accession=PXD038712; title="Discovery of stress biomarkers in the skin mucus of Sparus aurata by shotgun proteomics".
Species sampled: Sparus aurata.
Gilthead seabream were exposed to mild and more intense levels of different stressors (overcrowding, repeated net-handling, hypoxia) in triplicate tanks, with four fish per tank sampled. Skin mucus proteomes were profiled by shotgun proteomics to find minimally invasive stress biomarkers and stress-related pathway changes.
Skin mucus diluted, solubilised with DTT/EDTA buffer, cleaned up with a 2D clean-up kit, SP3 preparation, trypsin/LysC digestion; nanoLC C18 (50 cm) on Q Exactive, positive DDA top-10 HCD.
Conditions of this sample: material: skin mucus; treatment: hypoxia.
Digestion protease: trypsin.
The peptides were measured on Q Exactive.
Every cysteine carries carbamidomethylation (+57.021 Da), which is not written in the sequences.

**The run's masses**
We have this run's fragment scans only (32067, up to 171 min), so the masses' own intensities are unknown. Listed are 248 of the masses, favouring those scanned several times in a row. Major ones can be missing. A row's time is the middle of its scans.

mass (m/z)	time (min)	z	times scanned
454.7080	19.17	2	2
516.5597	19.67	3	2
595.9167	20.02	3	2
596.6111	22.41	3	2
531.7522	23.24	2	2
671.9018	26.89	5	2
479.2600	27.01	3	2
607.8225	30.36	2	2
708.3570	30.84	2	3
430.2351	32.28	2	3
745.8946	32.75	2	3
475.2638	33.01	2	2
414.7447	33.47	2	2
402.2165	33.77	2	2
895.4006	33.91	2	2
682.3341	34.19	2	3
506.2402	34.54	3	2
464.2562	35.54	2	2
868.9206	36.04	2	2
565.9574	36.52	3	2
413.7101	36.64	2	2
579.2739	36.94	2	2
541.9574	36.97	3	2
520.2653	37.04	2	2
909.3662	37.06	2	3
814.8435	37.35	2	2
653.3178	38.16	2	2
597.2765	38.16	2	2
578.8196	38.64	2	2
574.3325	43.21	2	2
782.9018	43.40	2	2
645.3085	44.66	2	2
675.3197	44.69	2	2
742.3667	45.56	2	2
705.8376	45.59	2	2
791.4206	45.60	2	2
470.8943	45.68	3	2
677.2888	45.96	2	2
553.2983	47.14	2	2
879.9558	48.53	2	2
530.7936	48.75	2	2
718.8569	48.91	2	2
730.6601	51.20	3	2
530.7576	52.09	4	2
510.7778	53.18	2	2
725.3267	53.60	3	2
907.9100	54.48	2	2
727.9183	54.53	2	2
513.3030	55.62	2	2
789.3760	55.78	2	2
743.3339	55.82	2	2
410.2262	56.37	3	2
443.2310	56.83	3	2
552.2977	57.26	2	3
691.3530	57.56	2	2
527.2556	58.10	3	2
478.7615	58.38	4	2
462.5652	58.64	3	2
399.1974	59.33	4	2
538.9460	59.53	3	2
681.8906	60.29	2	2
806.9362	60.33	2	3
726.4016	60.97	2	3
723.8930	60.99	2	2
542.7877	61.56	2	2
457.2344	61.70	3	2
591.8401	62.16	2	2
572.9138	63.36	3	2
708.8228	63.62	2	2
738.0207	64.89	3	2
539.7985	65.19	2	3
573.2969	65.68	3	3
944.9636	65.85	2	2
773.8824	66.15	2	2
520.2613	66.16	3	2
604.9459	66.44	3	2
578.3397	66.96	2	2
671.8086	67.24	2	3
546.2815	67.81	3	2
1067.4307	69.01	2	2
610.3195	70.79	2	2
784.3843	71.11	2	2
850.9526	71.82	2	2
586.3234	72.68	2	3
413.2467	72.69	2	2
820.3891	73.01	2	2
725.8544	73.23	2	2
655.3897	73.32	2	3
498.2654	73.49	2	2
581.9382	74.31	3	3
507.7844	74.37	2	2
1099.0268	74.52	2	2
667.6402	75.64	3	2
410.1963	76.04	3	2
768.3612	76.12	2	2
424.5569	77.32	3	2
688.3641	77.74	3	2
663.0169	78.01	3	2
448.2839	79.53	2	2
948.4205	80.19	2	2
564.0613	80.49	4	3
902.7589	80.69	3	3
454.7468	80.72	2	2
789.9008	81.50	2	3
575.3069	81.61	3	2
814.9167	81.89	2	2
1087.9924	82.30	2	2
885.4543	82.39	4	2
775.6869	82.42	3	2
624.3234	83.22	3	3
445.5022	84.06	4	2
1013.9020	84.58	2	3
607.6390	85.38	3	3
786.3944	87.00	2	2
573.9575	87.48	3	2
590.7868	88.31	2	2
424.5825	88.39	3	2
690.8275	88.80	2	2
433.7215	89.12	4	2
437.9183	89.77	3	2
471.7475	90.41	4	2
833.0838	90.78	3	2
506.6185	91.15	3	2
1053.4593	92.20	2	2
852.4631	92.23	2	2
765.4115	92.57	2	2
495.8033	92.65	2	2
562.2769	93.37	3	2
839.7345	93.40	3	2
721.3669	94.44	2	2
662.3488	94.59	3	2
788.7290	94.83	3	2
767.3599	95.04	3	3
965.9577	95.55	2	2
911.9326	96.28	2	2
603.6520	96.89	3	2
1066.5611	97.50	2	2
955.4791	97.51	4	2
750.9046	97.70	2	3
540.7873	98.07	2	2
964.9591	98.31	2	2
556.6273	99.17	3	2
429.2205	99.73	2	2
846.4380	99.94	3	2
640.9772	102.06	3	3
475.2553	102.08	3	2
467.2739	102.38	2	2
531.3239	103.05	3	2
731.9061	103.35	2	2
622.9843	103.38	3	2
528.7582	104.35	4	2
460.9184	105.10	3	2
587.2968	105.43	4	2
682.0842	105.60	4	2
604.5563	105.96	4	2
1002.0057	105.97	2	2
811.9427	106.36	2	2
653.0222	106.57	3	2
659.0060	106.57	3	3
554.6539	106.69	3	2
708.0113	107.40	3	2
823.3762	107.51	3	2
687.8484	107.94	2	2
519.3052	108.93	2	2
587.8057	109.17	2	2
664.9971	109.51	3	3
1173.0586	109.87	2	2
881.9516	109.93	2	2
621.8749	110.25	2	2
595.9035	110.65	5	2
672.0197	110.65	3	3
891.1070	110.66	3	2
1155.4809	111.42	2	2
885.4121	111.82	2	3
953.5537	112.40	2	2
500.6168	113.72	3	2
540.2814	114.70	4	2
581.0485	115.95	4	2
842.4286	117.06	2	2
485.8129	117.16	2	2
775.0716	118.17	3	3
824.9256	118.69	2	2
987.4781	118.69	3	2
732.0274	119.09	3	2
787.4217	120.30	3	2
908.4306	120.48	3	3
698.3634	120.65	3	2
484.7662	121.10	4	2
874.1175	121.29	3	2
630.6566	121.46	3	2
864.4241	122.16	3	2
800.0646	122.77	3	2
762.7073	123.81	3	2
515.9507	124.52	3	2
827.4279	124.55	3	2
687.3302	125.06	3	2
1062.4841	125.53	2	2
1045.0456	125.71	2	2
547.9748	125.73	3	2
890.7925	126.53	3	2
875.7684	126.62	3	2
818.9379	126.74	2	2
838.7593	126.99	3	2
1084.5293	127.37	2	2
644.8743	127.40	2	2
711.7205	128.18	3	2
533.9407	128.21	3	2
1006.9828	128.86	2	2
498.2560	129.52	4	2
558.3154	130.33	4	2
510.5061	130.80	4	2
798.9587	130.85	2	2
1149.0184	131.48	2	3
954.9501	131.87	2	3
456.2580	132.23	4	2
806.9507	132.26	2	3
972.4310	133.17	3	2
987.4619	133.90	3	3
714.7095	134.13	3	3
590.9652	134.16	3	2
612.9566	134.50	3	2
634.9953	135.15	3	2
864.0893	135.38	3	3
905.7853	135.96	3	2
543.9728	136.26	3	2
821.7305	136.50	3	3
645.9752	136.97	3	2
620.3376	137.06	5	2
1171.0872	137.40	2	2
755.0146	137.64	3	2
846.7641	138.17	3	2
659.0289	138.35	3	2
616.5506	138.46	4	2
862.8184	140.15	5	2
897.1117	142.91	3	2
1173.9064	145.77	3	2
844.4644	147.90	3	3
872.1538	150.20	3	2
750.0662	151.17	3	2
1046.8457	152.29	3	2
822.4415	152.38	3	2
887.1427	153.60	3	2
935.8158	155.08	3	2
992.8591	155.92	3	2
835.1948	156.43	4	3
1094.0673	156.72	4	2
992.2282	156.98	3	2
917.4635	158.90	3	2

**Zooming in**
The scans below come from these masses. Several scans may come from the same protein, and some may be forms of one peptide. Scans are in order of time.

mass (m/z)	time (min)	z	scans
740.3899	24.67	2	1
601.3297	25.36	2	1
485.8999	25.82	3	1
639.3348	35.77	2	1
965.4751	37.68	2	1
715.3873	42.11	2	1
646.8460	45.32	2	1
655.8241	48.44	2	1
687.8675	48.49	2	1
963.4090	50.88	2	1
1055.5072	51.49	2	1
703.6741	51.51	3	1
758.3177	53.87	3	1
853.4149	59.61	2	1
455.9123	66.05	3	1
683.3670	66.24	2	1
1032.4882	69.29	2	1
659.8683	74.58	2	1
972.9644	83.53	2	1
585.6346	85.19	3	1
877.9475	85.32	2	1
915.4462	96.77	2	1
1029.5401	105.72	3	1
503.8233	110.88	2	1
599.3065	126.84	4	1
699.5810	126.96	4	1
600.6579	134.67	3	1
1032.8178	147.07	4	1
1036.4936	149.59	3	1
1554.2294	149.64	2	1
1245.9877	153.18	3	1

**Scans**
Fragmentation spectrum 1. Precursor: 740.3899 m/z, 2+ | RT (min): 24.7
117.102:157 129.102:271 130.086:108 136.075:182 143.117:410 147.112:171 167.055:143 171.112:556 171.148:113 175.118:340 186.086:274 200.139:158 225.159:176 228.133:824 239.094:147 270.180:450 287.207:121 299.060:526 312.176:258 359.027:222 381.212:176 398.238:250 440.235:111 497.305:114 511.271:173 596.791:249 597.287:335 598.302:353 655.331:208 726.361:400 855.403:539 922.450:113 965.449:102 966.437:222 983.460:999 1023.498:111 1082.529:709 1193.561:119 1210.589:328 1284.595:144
Best hit: GIVQVQEQSAQHR 99%
Protein: TBC1 domain family member 23 (TBC1D23, A0A671W6L2)
Marked peaks: a2+ at 143.117 | b2+ at 171.112 | y1+ at 175.118 | int VQ-CO at 200.139 | int VQ at 228.133 | b3+ at 270.180 | y2+ at 312.176 | b4-NH3+ at 381.212 | b4+ at 398.238 | y3+ at 440.235 | b5+ at 497.305 | y4+ at 511.271 | y10-H2O++ at 596.791 | y10-NH3++ at 597.287 | y5+ at 598.302 | y11++ at 655.331 | y6+ at 726.361 | y7+ at 855.403 | y8-H2O+ at 965.449 | y8-NH3+ at 966.437 | y8+ at 983.460 | b10-NH3+ at 1023.498 | y9+ at 1082.529 | y10-NH3+ at 1193.561 | y10+ at 1210.589

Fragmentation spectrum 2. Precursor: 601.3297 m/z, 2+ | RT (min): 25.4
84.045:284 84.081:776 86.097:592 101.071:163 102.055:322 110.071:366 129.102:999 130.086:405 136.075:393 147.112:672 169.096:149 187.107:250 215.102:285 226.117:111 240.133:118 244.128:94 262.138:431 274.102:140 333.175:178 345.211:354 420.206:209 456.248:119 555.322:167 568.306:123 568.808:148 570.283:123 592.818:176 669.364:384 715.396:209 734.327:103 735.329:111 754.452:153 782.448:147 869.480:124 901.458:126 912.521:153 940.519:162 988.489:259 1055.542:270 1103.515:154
Best hit: RVEAVNLSADK 99%
Protein: Tripartite motif-containing protein 16-like (LOC115593625, A0A671Y2N3)
Marked peaks: E-H2O immonium at 84.045 | K-NH3 immonium at 84.081 | L/I immonium at 86.097 | E immonium at 102.055 | y1-H2O+ at 129.102 | y1-NH3+ at 130.086 | y1+ at 147.112 | y2-H2O+ at 244.128 | y2+ at 262.138 | int SAD at 274.102 | y3+ at 333.175 | y4+ at 420.206 | b5+ at 555.322 | prec-NH3++ at 592.818 | b6+ at 669.364 | a7+ at 754.452 | b7+ at 782.448 | b8+ at 869.480 | a9+ at 912.521 | b9+ at 940.519 | b10+ at 1055.542

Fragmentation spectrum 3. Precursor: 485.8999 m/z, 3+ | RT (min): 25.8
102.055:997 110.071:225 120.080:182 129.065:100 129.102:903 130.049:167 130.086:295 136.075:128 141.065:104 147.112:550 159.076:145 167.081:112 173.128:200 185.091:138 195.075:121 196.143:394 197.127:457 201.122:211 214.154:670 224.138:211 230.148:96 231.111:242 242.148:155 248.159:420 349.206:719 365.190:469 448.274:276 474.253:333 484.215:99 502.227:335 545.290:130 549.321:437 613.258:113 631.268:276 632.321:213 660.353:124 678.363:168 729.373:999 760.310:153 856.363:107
Best hit: EFKDEEETVTTK 99%
Protein: Clathrin interactor 1a (clint1a, A0A671Z374)
Marked peaks: a1+ at 102.055 | F immonium at 120.080 | y1-H2O+ at 129.102 | y1-NH3+ at 130.086 | y1+ at 147.112 | int TV-CO at 173.128 | int TV at 201.122 | y2-H2O+ at 230.148 | y2+ at 248.159 | y3+ at 349.206 | y4+ at 448.274 | b4-H2O+ at 502.227 | y5+ at 549.321 | b5-H2O+ at 631.268 | y6-H2O+ at 660.353 | y6+ at 678.363 | b6-H2O+ at 760.310

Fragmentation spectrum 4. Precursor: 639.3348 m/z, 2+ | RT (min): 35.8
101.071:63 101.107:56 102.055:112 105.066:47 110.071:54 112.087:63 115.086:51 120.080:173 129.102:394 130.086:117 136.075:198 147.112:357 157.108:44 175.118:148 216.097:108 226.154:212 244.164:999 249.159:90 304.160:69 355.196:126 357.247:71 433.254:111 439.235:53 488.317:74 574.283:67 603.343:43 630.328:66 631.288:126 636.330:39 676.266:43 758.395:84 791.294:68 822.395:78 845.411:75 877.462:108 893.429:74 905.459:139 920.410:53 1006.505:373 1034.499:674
Best hit: YIRPGNGFEPK 99%
Protein: Glutathione peroxidase 1-like (GPX1, A0ACD6B6X8)
Marked peaks: K immonium at 101.107 | E immonium at 102.055 | R-NH3 immonium at 112.087 | F immonium at 120.080 | y1-H2O+ at 129.102 | y1-NH3+ at 130.086 | Y immonium at 136.075 | y1+ at 147.112 | y2-H2O+ at 226.154 | y2+ at 244.164 | a2+ at 249.159 | y3-H2O+ at 355.196 | b3+ at 433.254 | prec-H2O++ at 630.328 | b7+ at 758.395 | y8+ at 845.411 | a8+ at 877.462 | b8+ at 905.459 | a9+ at 1006.505 | b9+ at 1034.499
Probable co-eluting peptide: RMGESDDSILR/2 at m/z 639.81, with y1+ at 175.118 | y4+ at 488.317 | y5+ at 603.343 | b6+ at 676.266 | b7+ at 791.294

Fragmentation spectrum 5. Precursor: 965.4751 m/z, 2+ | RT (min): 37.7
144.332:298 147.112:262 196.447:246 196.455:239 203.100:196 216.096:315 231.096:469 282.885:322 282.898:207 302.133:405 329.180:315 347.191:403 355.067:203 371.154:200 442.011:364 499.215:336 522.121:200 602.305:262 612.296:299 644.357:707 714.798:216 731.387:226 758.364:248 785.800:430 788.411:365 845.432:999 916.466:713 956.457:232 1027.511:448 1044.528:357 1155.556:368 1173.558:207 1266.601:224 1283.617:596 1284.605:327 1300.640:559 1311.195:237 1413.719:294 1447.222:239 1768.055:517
Best hit: TEASQIQQQAGGSPTVEAK 99%
Protein: Matrin-type domain-containing protein (LOC115589118, A0A671TNU1)
Marked peaks: y1+ at 147.112 | a2+ at 203.100 | int SQ at 216.096 | b2+ at 231.096 | b3+ at 302.133 | y3-H2O+ at 329.180 | y3+ at 347.191 | b4-H2O+ at 371.154 | b5-H2O+ at 499.215 | b6-H2O+ at 612.296 | y6+ at 644.357 | y7+ at 731.387 | b7+ at 758.364 | y8+ at 788.411 | y9+ at 845.432 | y10+ at 916.466 | y11+ at 1044.528 | y12-NH3+ at 1155.556 | y13-NH3+ at 1283.617 | y13+ at 1300.640 | y14+ at 1413.719

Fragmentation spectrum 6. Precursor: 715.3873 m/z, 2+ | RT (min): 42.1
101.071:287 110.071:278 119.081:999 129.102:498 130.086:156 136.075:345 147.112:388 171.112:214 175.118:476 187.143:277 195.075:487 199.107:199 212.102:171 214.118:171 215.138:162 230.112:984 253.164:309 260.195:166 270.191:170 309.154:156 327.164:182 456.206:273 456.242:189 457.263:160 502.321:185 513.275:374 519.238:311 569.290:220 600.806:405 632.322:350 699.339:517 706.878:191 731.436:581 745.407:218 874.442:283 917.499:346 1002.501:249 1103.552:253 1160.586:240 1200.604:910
Best hit: IRQDADSVITVGR 90%
Protein: Golgi resident protein GCP60 (ACBD3, A0A671XDN2)
Marked peaks: Q immonium at 101.071 | y1+ at 175.118 | b2-NH3+ at 253.164 | b2+ at 270.191 | b4+ at 513.275 | b6+ at 699.339 | prec-NH3++ at 706.878 | y7+ at 731.436 | y9+ at 917.499 | y11+ at 1160.586

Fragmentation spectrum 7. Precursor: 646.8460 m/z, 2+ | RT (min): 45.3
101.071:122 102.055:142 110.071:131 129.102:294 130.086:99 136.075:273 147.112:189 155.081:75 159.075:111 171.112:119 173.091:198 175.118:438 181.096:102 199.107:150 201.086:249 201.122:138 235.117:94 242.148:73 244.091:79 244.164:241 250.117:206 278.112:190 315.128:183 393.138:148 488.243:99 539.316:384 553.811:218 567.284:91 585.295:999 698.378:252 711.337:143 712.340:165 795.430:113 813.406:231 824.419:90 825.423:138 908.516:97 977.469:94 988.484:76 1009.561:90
Best hit: DAPTLQQPPTPK 99%
Protein: La ribonucleoprotein 4B (LARP4B, A0A671Z4U9)
Marked peaks: Q immonium at 101.071 | y1-H2O+ at 129.102 | y1-NH3+ at 130.086 | y1+ at 147.112 | a2+ at 159.075 | y2+ at 244.164 | y5+ at 539.316 | y10++ at 553.811 | y7+ at 795.430 | y8+ at 908.516 | y9+ at 1009.561

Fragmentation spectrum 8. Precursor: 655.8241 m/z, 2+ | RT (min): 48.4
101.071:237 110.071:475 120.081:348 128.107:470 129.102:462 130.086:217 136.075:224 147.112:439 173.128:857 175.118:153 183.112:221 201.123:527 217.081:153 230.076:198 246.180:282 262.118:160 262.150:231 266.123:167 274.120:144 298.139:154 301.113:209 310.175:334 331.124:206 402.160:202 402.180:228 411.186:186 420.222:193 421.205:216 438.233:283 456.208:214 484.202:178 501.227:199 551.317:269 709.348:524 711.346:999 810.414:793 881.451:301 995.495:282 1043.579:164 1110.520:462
Best hit: VTDNAVCLQYK 99%
Protein: Signal recognition particle 9 kDa protein (SRP9, A0A671TW16)
Marked peaks: Q immonium at 101.071 | y1-H2O+ at 129.102 | y1-NH3+ at 130.086 | Y immonium at 136.075 | y1+ at 147.112 | a2+ at 173.128 | b2-H2O+ at 183.112 | b2+ at 201.123 | int TD at 217.081 | int DN at 230.076 | int CL at 274.120 | b3-H2O+ at 298.139 | int DNA at 301.113 | y2+ at 310.175 | int TDN at 331.124 | int TDNA at 402.160 | int CLQ at 402.180 | y3-H2O+ at 420.222 | y3-NH3+ at 421.205 | y3+ at 438.233 | b5-NH3+ at 484.202 | b5+ at 501.227 | y4+ at 551.317 | y5+ at 711.346 | y6+ at 810.414 | y7+ at 881.451 | y8+ at 995.495 | y9+ at 1110.520

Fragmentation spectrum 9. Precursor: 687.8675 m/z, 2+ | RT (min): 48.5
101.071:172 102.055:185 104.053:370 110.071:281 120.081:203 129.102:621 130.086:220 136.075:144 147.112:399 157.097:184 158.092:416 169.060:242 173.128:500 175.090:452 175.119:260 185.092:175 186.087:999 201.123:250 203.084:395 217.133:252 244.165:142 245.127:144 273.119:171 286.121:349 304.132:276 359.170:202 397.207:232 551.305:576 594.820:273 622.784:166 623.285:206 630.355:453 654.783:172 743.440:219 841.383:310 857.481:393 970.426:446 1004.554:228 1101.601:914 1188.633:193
Best hit: NASPFNLTERPK isolated at M+1 90%
Protein: Ecm29 proteasome adaptor and scaffold (ECPAS, A0A671YGC5)
Marked peaks: E immonium at 102.055 | F immonium at 120.081 | y1-H2O+ at 129.102 | y1-NH3+ at 130.086 | y1+ at 147.112 | int SP-CO at 157.097 | a2+ at 158.092 | b2-NH3+ at 169.060 | int SP at 185.092 | b2+ at 186.087 | y2+ at 244.165 | a3+ at 245.127 | b3+ at 273.119 | int PFN at 359.170 | y9++ at 551.305 | y10++ at 594.820 | y5+ at 630.355 | y6+ at 743.440 | y7+ at 857.481 | y8+ at 1004.554 | y9+ at 1101.601 | y10+ at 1188.633

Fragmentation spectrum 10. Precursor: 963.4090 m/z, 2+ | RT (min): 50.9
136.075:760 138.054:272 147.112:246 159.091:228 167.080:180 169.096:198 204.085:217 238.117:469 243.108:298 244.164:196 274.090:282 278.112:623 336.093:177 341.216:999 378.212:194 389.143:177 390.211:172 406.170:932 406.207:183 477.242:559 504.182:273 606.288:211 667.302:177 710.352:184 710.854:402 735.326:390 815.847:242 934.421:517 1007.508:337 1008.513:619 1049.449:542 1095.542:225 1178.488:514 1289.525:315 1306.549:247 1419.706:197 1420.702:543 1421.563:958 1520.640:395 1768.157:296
Best hit: YNQVDQEDAQEESGWK 99%
Protein: a variant or close relative of Transmembrane 9 superfamily member (tm9sf5, A0A671UV79)
Marked peaks: Y immonium at 136.075 | y1+ at 147.112 | W immonium at 159.091 | int NQ at 243.108 | b2+ at 278.112 | b3-NH3+ at 389.143 | y3+ at 390.211 | b3+ at 406.170 | y4+ at 477.242 | y5+ at 606.288 | y6+ at 735.326 | y14-H2O++ at 815.847 | y8+ at 934.421 | y9+ at 1049.449 | y10+ at 1178.488 | y11-NH3+ at 1289.525 | y11+ at 1306.549 | y12+ at 1421.563 | y13+ at 1520.640

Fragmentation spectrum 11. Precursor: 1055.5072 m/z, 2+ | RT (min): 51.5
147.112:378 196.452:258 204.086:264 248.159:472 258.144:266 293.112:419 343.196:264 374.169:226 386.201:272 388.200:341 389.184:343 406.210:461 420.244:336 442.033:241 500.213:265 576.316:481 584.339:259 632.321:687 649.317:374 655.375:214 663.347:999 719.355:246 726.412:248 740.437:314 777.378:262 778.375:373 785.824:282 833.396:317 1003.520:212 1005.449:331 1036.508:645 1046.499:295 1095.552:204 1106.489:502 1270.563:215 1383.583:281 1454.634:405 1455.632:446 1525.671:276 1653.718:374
Best hit: KVDLGAAANYTGDNSPDTATK isolated at M+1 99%
Protein: Clathrin interactor 1a (clint1a, A0A671Z374)
Marked peaks: y1+ at 147.112 | y2+ at 248.159 | b3+ at 343.196 | y4+ at 420.244 | b6+ at 584.339 | y6+ at 632.321 | b7+ at 655.375 | y7+ at 719.355 | b8+ at 726.412 | y8+ at 833.396 | b10+ at 1003.520 | y10+ at 1005.449 | prec-NH3++ at 1046.499 | y11+ at 1106.489 | y13+ at 1383.583 | y14+ at 1454.634 | y14+ iso1 at 1455.632 | y15+ at 1525.671 | y17+ at 1653.718

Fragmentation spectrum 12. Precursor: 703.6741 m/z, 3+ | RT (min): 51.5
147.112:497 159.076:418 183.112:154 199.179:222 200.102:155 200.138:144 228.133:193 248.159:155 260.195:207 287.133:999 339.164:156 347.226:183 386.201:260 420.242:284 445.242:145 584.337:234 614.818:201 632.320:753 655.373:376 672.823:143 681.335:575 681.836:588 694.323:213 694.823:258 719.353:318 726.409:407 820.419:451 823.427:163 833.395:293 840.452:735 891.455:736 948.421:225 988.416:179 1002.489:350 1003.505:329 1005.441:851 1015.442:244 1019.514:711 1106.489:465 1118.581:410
Best hit: KVDLGAAANYTGDNSPDTATK 99%
Protein: Clathrin interactor 1a (clint1a, A0A671Z374)
Marked peaks: y1+ at 147.112 | int TG at 159.076 | int GAA at 200.102 | y2+ at 248.159 | y4+ at 420.242 | b6+ at 584.337 | y6+ at 632.320 | b7+ at 655.373 | y7+ at 719.353 | b8+ at 726.409 | b9-NH3+ at 823.427 | y8+ at 833.395 | b9+ at 840.452 | y9+ at 948.421 | y10-NH3+ at 988.416 | b10+ at 1003.505 | y10+ at 1005.441 | y11+ at 1106.489

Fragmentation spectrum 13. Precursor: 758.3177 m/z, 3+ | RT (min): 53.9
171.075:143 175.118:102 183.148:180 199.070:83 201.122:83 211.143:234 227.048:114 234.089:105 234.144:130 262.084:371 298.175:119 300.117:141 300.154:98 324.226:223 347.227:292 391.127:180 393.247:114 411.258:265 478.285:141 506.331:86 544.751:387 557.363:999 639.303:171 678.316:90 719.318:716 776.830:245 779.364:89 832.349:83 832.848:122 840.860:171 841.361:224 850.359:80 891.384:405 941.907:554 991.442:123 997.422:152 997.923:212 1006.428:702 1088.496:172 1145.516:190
Best hit: TCETTQDCPLAEGCGDRFR 99%
Protein: Complement component C7 (c7a, A0A671V8N2)
Marked peaks: y1+ at 175.118 | int PL-CO at 183.148 | int PL at 211.143 | a2+ at 234.089 | b2+ at 262.084 | b3+ at 391.127 | y3+ at 478.285 | y11++ at 639.303 | y12++ at 719.318 | y13++ at 776.830 | y14-NH3++ at 832.349 | y14-NH3++ iso1 at 832.848 | y14++ at 840.860 | y14++ iso1 at 841.361 | y7-NH3+ at 850.359 | y15++ at 891.384 | y16++ at 941.907 | y17-H2O++ at 997.422 | y17-NH3++ at 997.923 | y17++ at 1006.428
Probable co-eluting peptide: GEIAGPPDTPYEGGR/2 at m/z 758.35, with b3+ at 300.154 | y6+ at 678.316 | y7+ at 779.364 | y9+ at 991.442 | y10+ at 1088.496 | y11+ at 1145.516

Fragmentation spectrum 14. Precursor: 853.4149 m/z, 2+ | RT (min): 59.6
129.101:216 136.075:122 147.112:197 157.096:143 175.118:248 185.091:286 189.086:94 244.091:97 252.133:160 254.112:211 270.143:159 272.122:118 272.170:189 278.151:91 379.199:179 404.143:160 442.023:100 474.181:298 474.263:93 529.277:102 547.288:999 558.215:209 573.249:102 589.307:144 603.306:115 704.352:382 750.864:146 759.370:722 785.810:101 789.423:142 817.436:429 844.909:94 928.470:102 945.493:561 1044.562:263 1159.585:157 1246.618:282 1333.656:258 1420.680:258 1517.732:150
Best hit: STPSSSDVQLTEEAVR 99%
Protein: Transcription initiation factor IIF subunit alpha (GTF2F1, A0A671UYA9)
Marked peaks: int PS-CO at 157.096 | y1+ at 175.118 | int PS at 185.091 | b2+ at 189.086 | int PSS-H2O at 254.112 | int PSS at 272.122 | int PSSSD at 474.181 | y4+ at 474.263 | int PSSSDV at 573.249 | y5+ at 603.306 | y6+ at 704.352 | y14-NH3++ at 750.864 | y14++ at 759.370 | y7+ at 817.436 | y8-NH3+ at 928.470 | y8+ at 945.493 | y9+ at 1044.562 | y10+ at 1159.585 | y11+ at 1246.618 | y12+ at 1333.656 | y13+ at 1420.680 | y14+ at 1517.732

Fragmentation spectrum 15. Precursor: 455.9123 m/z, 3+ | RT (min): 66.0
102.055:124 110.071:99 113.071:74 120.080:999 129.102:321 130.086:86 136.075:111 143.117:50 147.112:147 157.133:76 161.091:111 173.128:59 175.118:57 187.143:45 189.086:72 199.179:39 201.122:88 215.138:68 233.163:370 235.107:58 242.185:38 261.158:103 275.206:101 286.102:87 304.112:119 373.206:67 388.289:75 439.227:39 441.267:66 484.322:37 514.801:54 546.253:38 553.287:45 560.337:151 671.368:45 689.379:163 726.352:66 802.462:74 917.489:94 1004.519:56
Best hit: FLTSDIEGDIKK 99%
Protein: Glutathione peroxidase 1-like (GPX1, A0ACD6B6X8)
Marked peaks: E immonium at 102.055 | F immonium at 120.080 | y1-H2O+ at 129.102 | y1-NH3+ at 130.086 | y1+ at 147.112 | int TS-CO at 161.091 | int LT-CO at 187.143 | int TS at 189.086 | int LT at 215.138 | a2+ at 233.163 | int IK at 242.185 | b2+ at 261.158 | y2+ at 275.206 | int TSD-H2O at 286.102 | int TSD at 304.112 | y3+ at 388.289 | b5-H2O+ at 546.253 | y10++ at 553.287 | y5+ at 560.337 | y6-H2O+ at 671.368 | y6+ at 689.379 | y7+ at 802.462 | y8+ at 917.489 | y9+ at 1004.519

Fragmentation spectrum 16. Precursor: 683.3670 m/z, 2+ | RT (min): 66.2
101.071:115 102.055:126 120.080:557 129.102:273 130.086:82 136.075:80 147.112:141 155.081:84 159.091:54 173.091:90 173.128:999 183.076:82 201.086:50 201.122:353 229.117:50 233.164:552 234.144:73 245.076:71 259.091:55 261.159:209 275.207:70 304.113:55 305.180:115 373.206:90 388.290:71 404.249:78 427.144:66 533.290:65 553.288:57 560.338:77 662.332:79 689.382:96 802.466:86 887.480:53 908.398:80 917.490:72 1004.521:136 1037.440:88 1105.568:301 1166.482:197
The same neutral mass as scan 15, in a different charge state and at about the same time. Recurring here: that scan's y2+, y3+, y5+, y6+, y7+, y8+, y9+ and y10++.
Best hit: FLTSDIEGDIKK 99%
Protein: Glutathione peroxidase 1-like (GPX1, A0ACD6B6X8)
Marked peaks: E immonium at 102.055 | F immonium at 120.080 | y1-H2O+ at 129.102 | y1-NH3+ at 130.086 | y1+ at 147.112 | int DI at 229.117 | a2+ at 233.164 | b2+ at 261.159 | y2+ at 275.207 | int TSD at 304.113 | y3+ at 388.290 | y10++ at 553.288 | y5+ at 560.338 | y6+ at 689.382 | y7+ at 802.466 | y8+ at 917.490 | y9+ at 1004.521 | y10+ at 1105.568
Probable co-eluting peptide: TVEEDMEEVASK/2 at m/z 683.80, with b2+ at 201.122 | y2+ at 234.144 | y3+ at 305.180 | y4+ at 404.249 | y5+ at 533.290 | y6+ at 662.332 | y8+ at 908.398 | y9+ at 1037.440 | y10+ at 1166.482

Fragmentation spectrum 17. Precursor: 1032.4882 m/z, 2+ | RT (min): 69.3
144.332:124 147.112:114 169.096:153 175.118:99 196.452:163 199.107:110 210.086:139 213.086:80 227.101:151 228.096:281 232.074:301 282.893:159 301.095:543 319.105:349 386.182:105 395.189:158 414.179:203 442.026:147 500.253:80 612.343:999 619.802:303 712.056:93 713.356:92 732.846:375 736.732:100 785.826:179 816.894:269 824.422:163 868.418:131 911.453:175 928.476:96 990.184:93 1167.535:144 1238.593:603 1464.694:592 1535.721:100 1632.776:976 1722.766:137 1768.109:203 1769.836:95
Best hit: ACSIPAPEPTESPDPSVGPR 99%
Protein: WD repeat-containing protein 44 (WDR44, A0A671YKR7)
Marked peaks: int PA at 169.096 | y1+ at 175.118 | int PT at 199.107 | int PD at 213.086 | int PE at 227.101 | b2+ at 232.074 | b3-H2O+ at 301.095 | b3+ at 319.105 | int PAPE at 395.189 | b4-H2O+ at 414.179 | y6+ at 612.343 | y12++ at 619.802 | y14++ at 732.846 | y16++ at 816.894 | y8+ at 824.422 | y9+ at 911.453 | y12+ at 1238.593 | y14+ at 1464.694 | y15+ at 1535.721 | y16+ at 1632.776

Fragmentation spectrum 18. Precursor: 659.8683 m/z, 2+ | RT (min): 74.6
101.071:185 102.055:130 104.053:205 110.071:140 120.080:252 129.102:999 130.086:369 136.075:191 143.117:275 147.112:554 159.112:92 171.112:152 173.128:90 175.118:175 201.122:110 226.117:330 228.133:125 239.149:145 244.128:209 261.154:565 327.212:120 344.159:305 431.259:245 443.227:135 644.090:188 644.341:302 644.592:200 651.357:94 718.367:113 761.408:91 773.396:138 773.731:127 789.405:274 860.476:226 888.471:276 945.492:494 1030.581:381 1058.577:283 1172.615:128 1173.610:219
Best hit: GIRYPMAVGLNK 99%
Protein: 60S ribosomal protein L36 (RPL36, A0A671YDJ0)
Marked peaks: M immonium at 104.053 | y1-H2O+ at 129.102 | y1-NH3+ at 130.086 | Y immonium at 136.075 | a2+ at 143.117 | y1+ at 147.112 | b2+ at 171.112 | int LN at 228.133 | y2-NH3+ at 244.128 | y2+ at 261.154 | b3+ at 327.212 | y4+ at 431.259 | prec-NH3++ at 651.357 | b6+ at 718.367 | a7+ at 761.408 | b7+ at 789.405 | a8+ at 860.476 | b8+ at 888.471 | b9+ at 945.492 | a10+ at 1030.581 | b10+ at 1058.577 | b11+ at 1172.615

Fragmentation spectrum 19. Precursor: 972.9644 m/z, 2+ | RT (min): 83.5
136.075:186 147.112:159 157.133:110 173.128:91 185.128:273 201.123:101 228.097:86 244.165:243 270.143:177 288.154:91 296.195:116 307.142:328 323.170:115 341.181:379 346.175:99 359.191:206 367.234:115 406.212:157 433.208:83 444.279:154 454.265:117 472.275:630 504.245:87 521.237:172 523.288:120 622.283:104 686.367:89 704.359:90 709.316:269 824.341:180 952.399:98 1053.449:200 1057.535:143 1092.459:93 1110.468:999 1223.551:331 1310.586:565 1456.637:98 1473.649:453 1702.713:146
Best hit: IASSLYSLGTQDSTDVCK 99%
Protein: Sorting nexin (SNX6, A0A671YHQ5)
Marked peaks: Y immonium at 136.075 | y1+ at 147.112 | a2+ at 157.133 | int SL-CO at 173.128 | b2+ at 185.128 | int SL at 201.123 | a3+ at 244.165 | int SSL-H2O at 270.143 | int SSL at 288.154 | y2+ at 307.142 | b4-H2O+ at 341.181 | b4+ at 359.191 | y3+ at 406.212 | a5+ at 444.279 | b5-H2O+ at 454.265 | b5+ at 472.275 | y4+ at 521.237 | y5+ at 622.283 | b7-H2O+ at 704.359 | y6+ at 709.316 | y7+ at 824.341 | y8+ at 952.399 | y9+ at 1053.449 | y10-H2O+ at 1092.459 | y10+ at 1110.468 | y11+ at 1223.551 | y12+ at 1310.586 | y13+ at 1473.649

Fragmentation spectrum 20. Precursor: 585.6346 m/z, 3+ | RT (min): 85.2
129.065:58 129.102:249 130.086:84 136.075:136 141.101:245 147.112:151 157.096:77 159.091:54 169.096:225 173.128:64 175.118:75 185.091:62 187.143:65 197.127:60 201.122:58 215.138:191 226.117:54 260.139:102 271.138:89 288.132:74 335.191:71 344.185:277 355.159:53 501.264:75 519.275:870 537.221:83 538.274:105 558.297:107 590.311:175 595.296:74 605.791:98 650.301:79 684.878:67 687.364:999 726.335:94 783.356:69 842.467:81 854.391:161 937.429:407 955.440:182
Best hit: TWLHGMGATIPAPSSTK 99%
Protein: ST13 Hsp70 interacting protein (st13, A0A671VZB6)
Marked peaks: int GA at 129.065 | y1-H2O+ at 129.102 | y1-NH3+ at 130.086 | int PA-CO at 141.101 | y1+ at 147.112 | int PS-CO at 157.096 | W immonium at 159.091 | int PA at 169.096 | int PS at 185.091 | int TI-CO at 187.143 | int TI-H2O at 197.127 | int TI at 215.138 | y5++ at 260.139 | b2+ at 288.132 | y3+ at 335.191 | y7++ at 344.185 | y5-H2O+ at 501.264 | y5+ at 519.275 | b4+ at 538.274 | y6+ at 590.311 | b5+ at 595.296 | y7+ at 687.364 | b6+ at 726.335 | b7+ at 783.356 | b8+ at 854.391 | b9-H2O+ at 937.429 | b9+ at 955.440

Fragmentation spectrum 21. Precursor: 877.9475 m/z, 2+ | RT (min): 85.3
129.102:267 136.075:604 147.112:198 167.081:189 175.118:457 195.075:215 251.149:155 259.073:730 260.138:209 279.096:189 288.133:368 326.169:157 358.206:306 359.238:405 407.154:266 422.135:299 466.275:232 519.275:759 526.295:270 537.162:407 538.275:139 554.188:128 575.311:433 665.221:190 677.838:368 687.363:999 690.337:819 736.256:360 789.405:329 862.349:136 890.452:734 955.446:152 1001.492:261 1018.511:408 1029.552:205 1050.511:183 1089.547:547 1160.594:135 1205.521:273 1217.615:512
Same neutral mass as scan 20, at another charge and at about the same time. Recurring here: scan 20's b2+, b4+, b9+, y1+, y5+ and y7+.
Best hit: TWLHGMGATIPAPSSTK 99%
Protein: ST13 Hsp70 interacting protein (st13, A0A671VZB6)
Marked peaks: y1-H2O+ at 129.102 | y1+ at 147.112 | a2+ at 260.138 | b2+ at 288.133 | y5+ at 519.275 | b4+ at 538.275 | y14++ at 677.838 | y7+ at 687.363 | b9+ at 955.446 | y11+ at 1029.552 | b10-H2O+ at 1050.511 | y12+ at 1160.594 | y13+ at 1217.615

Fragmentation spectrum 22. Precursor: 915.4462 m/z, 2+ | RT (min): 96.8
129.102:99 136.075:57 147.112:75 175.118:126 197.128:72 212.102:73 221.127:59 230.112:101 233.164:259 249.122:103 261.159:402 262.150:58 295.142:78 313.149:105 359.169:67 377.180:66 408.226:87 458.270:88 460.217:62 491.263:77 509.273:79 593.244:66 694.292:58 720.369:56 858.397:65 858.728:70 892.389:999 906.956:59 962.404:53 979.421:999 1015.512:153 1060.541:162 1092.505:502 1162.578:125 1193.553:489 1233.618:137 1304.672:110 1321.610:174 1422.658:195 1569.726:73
Best hit: IFFTQTLSPTTCGNSR 99%
Protein: Fish-egg lectin-like (LOC115595896, A0A671YQ37)
Marked peaks: y1+ at 175.118 | int TQ-H2O at 212.102 | int FT-CO at 221.127 | int TQ at 230.112 | a2+ at 233.164 | int FT at 249.122 | b2+ at 261.159 | y2+ at 262.150 | int FF at 295.142 | y3-NH3+ at 359.169 | int FTQ at 377.180 | b3+ at 408.226 | b4-H2O+ at 491.263 | b4+ at 509.273 | y5+ at 593.244 | y6+ at 694.292 | b6-H2O+ at 720.369 | y8+ at 892.389 | y9-NH3+ at 962.404 | y9+ at 979.421 | y10+ at 1092.505 | y11+ at 1193.553 | y12+ at 1321.610 | y13+ at 1422.658 | y14+ at 1569.726

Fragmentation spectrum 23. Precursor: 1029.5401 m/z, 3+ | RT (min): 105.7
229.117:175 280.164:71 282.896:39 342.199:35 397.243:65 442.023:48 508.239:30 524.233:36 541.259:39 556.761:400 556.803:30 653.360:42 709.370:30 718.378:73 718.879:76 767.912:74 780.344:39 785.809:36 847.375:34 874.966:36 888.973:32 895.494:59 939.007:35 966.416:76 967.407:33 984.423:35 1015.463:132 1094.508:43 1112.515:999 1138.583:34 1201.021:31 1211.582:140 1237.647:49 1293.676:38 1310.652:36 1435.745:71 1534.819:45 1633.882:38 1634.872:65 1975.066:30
Best hit: DIIPSIVQQNKPVSDAAVVPPAEEQQADK 90%
Protein: Ring finger protein 31 (RNF31, A0A671YEL0)
Marked peaks: b2+ at 229.117 | b3+ at 342.199 | int PSIV at 397.243 | y9++ at 508.239 | int PPAEE at 524.233 | int PVSDAA at 541.259 | y10++ at 556.761 | int PSIVQQ at 653.360 | y7+ at 847.375 | b17++ at 888.973 | y9+ at 1015.463 | y10-H2O+ at 1094.508 | y10+ at 1112.515 | y11+ at 1211.582 | y12+ at 1310.652 | b15+ at 1634.872 | b19+ at 1975.066

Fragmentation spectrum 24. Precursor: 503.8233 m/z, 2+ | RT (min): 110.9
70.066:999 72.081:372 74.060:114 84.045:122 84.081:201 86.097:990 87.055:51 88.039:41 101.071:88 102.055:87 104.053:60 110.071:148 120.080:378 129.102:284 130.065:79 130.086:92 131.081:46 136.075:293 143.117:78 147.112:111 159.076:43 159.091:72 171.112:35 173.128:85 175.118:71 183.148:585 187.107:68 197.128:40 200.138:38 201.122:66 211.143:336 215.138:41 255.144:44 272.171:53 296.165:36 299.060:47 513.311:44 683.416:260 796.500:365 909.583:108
Best hit: PLLGLQLPR 99%
Protein: TBC1 domain family member 23 (TBC1D23, A0A671W6L2)
Marked peaks: P immonium at 70.066 | Q-NH3 immonium at 84.045 | L/I immonium at 86.097 | Q immonium at 101.071 | int LG-CO at 143.117 | int LG at 171.112 | y1+ at 175.118 | a2+ at 183.148 | b2+ at 211.143 | y2-NH3+ at 255.144 | y2+ at 272.171 | y4+ at 513.311 | y6+ at 683.416 | y7+ at 796.500 | y8+ at 909.583

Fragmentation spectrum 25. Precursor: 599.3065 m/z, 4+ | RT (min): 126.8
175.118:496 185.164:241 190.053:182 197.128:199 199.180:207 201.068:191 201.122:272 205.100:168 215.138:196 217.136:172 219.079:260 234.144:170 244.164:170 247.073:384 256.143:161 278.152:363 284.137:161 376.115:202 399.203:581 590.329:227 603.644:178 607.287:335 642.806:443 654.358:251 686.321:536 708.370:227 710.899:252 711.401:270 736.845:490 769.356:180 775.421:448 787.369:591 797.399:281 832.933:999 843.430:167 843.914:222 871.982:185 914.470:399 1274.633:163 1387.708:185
Best hit: QFGYIVLTTSAGIMDHEEARR 90%
Protein: Small ribosomal subunit protein uS8 (RPS15A, A0A671U874)
Marked peaks: y1+ at 175.118 | y6++ at 399.203 | y10++ at 607.287 | y11++ at 642.806 | y12++ at 686.321 | b6+ at 708.370 | y13++ at 736.845 | y14++ at 787.369 | y6+ at 797.399 | y15++ at 843.914

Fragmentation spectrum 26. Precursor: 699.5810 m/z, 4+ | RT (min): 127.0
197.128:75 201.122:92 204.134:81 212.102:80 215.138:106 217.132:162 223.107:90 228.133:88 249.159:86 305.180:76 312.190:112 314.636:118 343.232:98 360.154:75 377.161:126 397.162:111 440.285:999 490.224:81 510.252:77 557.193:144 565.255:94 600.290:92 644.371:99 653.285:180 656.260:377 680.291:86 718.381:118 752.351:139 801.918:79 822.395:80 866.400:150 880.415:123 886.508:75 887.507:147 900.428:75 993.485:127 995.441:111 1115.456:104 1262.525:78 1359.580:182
Best hit: CVHCVPLEPFDEDYLNHLDPPVK isolated at M+2 55% / CVHCVPLEPFDEDYLN[+0.9840]HLDPPVK isolated at M+1 35%
Either deamidation, or the instrument picked a heavier isotope.
Protein: Nuclear protein localization protein 4 homolog (NPLOC4, A0A671XHQ0)
Marked peaks, assuming the first: int VP at 197.128 | int LN at 228.133 | y3+ at 343.232 | int PFD at 360.154 | b6++ at 377.161 | b3+ at 397.162 | y4+ at 440.285 | b4+ at 557.193 | y15+++ at 600.290 | b5+ at 656.260 | b7+ at 866.400 | b8+ at 995.441

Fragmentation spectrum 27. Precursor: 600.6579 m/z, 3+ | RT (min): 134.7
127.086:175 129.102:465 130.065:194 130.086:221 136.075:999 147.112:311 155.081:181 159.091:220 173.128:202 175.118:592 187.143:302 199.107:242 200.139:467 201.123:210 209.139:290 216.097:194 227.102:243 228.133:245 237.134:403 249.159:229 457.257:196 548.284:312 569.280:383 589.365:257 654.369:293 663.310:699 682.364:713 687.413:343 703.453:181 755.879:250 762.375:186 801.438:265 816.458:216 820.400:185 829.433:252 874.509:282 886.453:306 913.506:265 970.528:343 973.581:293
Best hit: REPWLFGPENTALIR isolated at M+1 90%
Protein: Neutral alpha-glucosidase AB (GANAB, A0A671WPC5)
Marked peaks: W immonium at 159.091 | y1+ at 175.118 | y8++ at 457.257 | b4+ at 569.280 | a5+ at 654.369 | b5+ at 682.364 | y6+ at 687.413 | a6+ at 801.438 | y7+ at 816.458 | b6+ at 829.433 | b7+ at 886.453 | y8+ at 913.506 | y9+ at 970.528

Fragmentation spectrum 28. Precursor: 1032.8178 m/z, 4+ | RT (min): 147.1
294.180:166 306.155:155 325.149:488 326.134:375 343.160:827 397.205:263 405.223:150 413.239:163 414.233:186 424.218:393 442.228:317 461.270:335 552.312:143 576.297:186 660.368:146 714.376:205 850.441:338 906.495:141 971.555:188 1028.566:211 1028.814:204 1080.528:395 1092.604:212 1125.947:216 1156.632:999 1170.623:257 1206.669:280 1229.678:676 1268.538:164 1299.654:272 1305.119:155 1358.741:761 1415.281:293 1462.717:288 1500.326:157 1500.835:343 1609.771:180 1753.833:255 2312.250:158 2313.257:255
Best hit: QVDVPTLTGAFGILPAHVPTLQVLRPGVVTVFNDDGSAVK 60%
Protein: ATP synthase F(1) complex subunit delta, mitochondrial (ATP5D, A0A0F6MX51), if the peptide is right
Marked peaks: int PAH at 306.155 | b3-H2O+ at 325.149 | b3-NH3+ at 326.134 | b3+ at 343.160 | int PAHV at 405.223 | int PTLT at 413.239 | a4+ at 414.233 | b4-H2O+ at 424.218 | b4+ at 442.228 | y5+ at 461.270 | y6+ at 576.297 | prec-NH3++++ at 1028.566 | prec-NH3++++ iso1 at 1028.814 | y33+++ at 1125.947 | y22++ at 1156.632 | y36+++ at 1229.678 | y26++ at 1358.741 | y27++ at 1415.281 | y29++ at 1500.326 | y29++ iso1 at 1500.835 | y22+ at 2312.250 | y22+ iso1 at 2313.257

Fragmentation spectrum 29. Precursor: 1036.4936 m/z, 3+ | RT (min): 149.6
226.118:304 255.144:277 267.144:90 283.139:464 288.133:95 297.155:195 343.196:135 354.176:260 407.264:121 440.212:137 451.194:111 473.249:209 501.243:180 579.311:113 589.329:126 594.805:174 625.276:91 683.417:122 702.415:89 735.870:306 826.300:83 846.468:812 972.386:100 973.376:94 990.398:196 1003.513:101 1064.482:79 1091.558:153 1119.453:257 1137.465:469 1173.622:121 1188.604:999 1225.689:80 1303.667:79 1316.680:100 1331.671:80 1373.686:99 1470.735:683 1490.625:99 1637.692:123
Best hit: QSGGGGGGGGGGGFFPGAAGFPGGAPGGMPGLGDFLK 90%
Protein: ST13 Hsp70 interacting protein (st13, A0A671VZB6)
Marked peaks: int PGA at 226.118 | int PGGA at 283.139 | int PGAA at 297.155 | int PGAAG at 354.176 | y3+ at 407.264 | int PGLGD at 440.212 | int PGAAGF at 501.243 | y5+ at 579.311 | y12++ at 594.805 | y16++ at 735.870 | b13-NH3+ at 826.300 | y8+ at 846.468 | b14-H2O+ at 972.386 | b14-NH3+ at 973.376 | b14+ at 990.398 | y11+ at 1091.558 | b15-H2O+ at 1119.453 | b15+ at 1137.465 | y12+ at 1188.604 | y15+ at 1373.686 | y16+ at 1470.735 | b20+ at 1490.625 | b21+ at 1637.692

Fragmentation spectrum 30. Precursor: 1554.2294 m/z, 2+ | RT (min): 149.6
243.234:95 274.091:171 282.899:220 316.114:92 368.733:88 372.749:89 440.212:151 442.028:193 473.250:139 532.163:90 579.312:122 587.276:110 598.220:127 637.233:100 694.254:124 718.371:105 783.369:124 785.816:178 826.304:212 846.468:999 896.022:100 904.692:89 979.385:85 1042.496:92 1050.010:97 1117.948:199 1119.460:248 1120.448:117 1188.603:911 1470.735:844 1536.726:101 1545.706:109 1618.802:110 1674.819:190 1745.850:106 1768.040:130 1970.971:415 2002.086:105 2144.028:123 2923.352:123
Same neutral mass as scan 29, in a different charge state and at about the same time. Shared peaks include scan 29's y5+, y8+, y12+ and y16+.
Best hit: QSGGGGGGGGGGGFFPGAAGFPGGAPGGMPGLGDFLK 60%
Protein: ST13 Hsp70 interacting protein (st13, A0A671VZB6), if the peptide is right
Marked peaks: int PGLGD at 440.212 | y5+ at 579.312 | int PGLGDF at 587.276 | b9-NH3+ at 598.220 | b13-NH3+ at 826.304 | y8+ at 846.468 | b15-H2O+ at 1119.460 | b15-NH3+ at 1120.448 | y12+ at 1188.603 | y16+ at 1470.735 | prec-NH3++ at 1545.706 | y18+ at 1674.819 | y19+ at 1745.850 | y22+ at 1970.971

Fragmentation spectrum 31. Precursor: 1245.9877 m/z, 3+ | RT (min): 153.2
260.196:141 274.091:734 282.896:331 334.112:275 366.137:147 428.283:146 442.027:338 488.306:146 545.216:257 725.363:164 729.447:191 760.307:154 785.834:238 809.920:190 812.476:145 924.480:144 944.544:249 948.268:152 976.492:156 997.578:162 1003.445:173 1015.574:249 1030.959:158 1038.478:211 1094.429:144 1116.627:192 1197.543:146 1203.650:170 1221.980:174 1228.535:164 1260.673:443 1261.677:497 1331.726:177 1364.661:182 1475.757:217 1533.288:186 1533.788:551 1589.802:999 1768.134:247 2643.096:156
Best hit: SDSSSVNTLFSPLLVASSLGALGGGSAGSTASQLQDLLK 90%
Protein: Serine (or cysteine) peptidase inhibitor, clade H, member 2 (serpinh2, A0A671UTK3)
Marked peaks: y2+ at 260.196 | y4+ at 488.306 | b6-H2O+ at 545.216 | y6+ at 729.447 | b8-H2O+ at 760.307 | y8+ at 944.544 | y9-H2O+ at 997.578 | y9+ at 1015.574 | b10+ at 1038.478 | y10+ at 1116.627 | y11+ at 1203.650 | y12+ at 1260.673 | y12+ iso1 at 1261.677 | y13+ at 1331.726 | y15+ at 1475.757 | y17+ at 1589.802

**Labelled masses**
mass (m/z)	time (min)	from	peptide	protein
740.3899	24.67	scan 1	GIVQVQEQSAQHR	TBC1D23
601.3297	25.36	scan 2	RVEAVNLSADK	Tripartite motif-containing protein 16-like (A0A671Y2N3)
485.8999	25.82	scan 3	EFKDEEETVTTK	clint1a
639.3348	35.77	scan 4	YIRPGNGFEPK	GPX1
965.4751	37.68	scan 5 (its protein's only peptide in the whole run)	TEASQIQQQAGGSPTVEAK	Matrin-type domain-containing protein (A0A671TNU1) (rests on one peptide)
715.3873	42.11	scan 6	IRQDADSVITVGR	ACBD3
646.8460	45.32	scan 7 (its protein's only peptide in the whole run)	DAPTLQQPPTPK	LARP4B (rests on one peptide)
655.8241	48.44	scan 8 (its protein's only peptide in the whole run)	VTDNAVCLQYK	SRP9 (rests on one peptide)
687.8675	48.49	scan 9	NASPFNLTERPK isolated at M+1	ECPAS
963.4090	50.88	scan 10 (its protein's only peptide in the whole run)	YNQVDQEDAQEESGWK	a variant or close relative of tm9sf5 (rests on one peptide)
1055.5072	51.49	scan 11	KVDLGAAANYTGDNSPDTATK isolated at M+1	clint1a
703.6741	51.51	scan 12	KVDLGAAANYTGDNSPDTATK	clint1a
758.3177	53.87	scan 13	TCETTQDCPLAEGCGDRFR	c7a
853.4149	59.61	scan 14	STPSSSDVQLTEEAVR	GTF2F1
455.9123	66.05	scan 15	FLTSDIEGDIKK	GPX1
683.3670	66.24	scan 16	FLTSDIEGDIKK	GPX1
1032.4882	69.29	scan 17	ACSIPAPEPTESPDPSVGPR	WDR44
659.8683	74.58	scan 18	GIRYPMAVGLNK	RPL36
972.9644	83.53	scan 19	IASSLYSLGTQDSTDVCK	SNX6
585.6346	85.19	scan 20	TWLHGMGATIPAPSSTK	st13
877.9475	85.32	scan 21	TWLHGMGATIPAPSSTK	st13
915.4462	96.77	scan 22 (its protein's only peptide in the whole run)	IFFTQTLSPTTCGNSR	Fish-egg lectin-like (A0A671YQ37) (rests on one peptide)
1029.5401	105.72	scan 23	DIIPSIVQQNKPVSDAAVVPPAEEQQADK	RNF31
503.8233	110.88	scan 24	PLLGLQLPR	TBC1D23
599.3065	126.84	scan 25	QFGYIVLTTSAGIMDHEEARR	RPS15A
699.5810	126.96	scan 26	CVHCVPLEPFDEDYLNHLDPPVK isolated at M+2 (uncertain)	NPLOC4
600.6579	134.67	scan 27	REPWLFGPENTALIR isolated at M+1	GANAB
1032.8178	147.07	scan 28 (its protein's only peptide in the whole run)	QVDVPTLTGAFGILPAHVPTLQVLRPGVVTVFNDDGSAVK (uncertain)	ATP5D, if the peptide is right (rests on one peptide)
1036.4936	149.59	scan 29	QSGGGGGGGGGGGFFPGAAGFPGGAPGGMPGLGDFLK	st13
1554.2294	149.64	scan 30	QSGGGGGGGGGGGFFPGAAGFPGGAPGGMPGLGDFLK (uncertain)	st13, if the peptide is right
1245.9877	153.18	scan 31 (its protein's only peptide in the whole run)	SDSSSVNTLFSPLLVASSLGALGGGSAGSTASQLQDLLK	serpinh2 (rests on one peptide)

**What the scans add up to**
- Scans 1 and 24: 2 peptides of TBC1 domain family member 23 (TBC1D23, A0A671W6L2). These scans cover residues 34-46 and 130-138 of its 697 residues.
- Scans 3, 11 and 12: 2 peptides of Clathrin interactor 1a (clint1a, A0A671Z374). These scans cover residues 252-263 and 285-305 of its 618 residues.
- Scans 4, 15 and 16: 2 peptides of Glutathione peroxidase 1-like (GPX1, A0ACD6B6X8). These scans cover residues 85-95 and 170-181 of its 187 residues.
- Scans 20, 21 and 29: 2 peptides of ST13 Hsp70 interacting protein (st13, A0A671VZB6). These scans cover residues 33-49 and 277-313 of its 366 residues. Scan 30 may belong here too.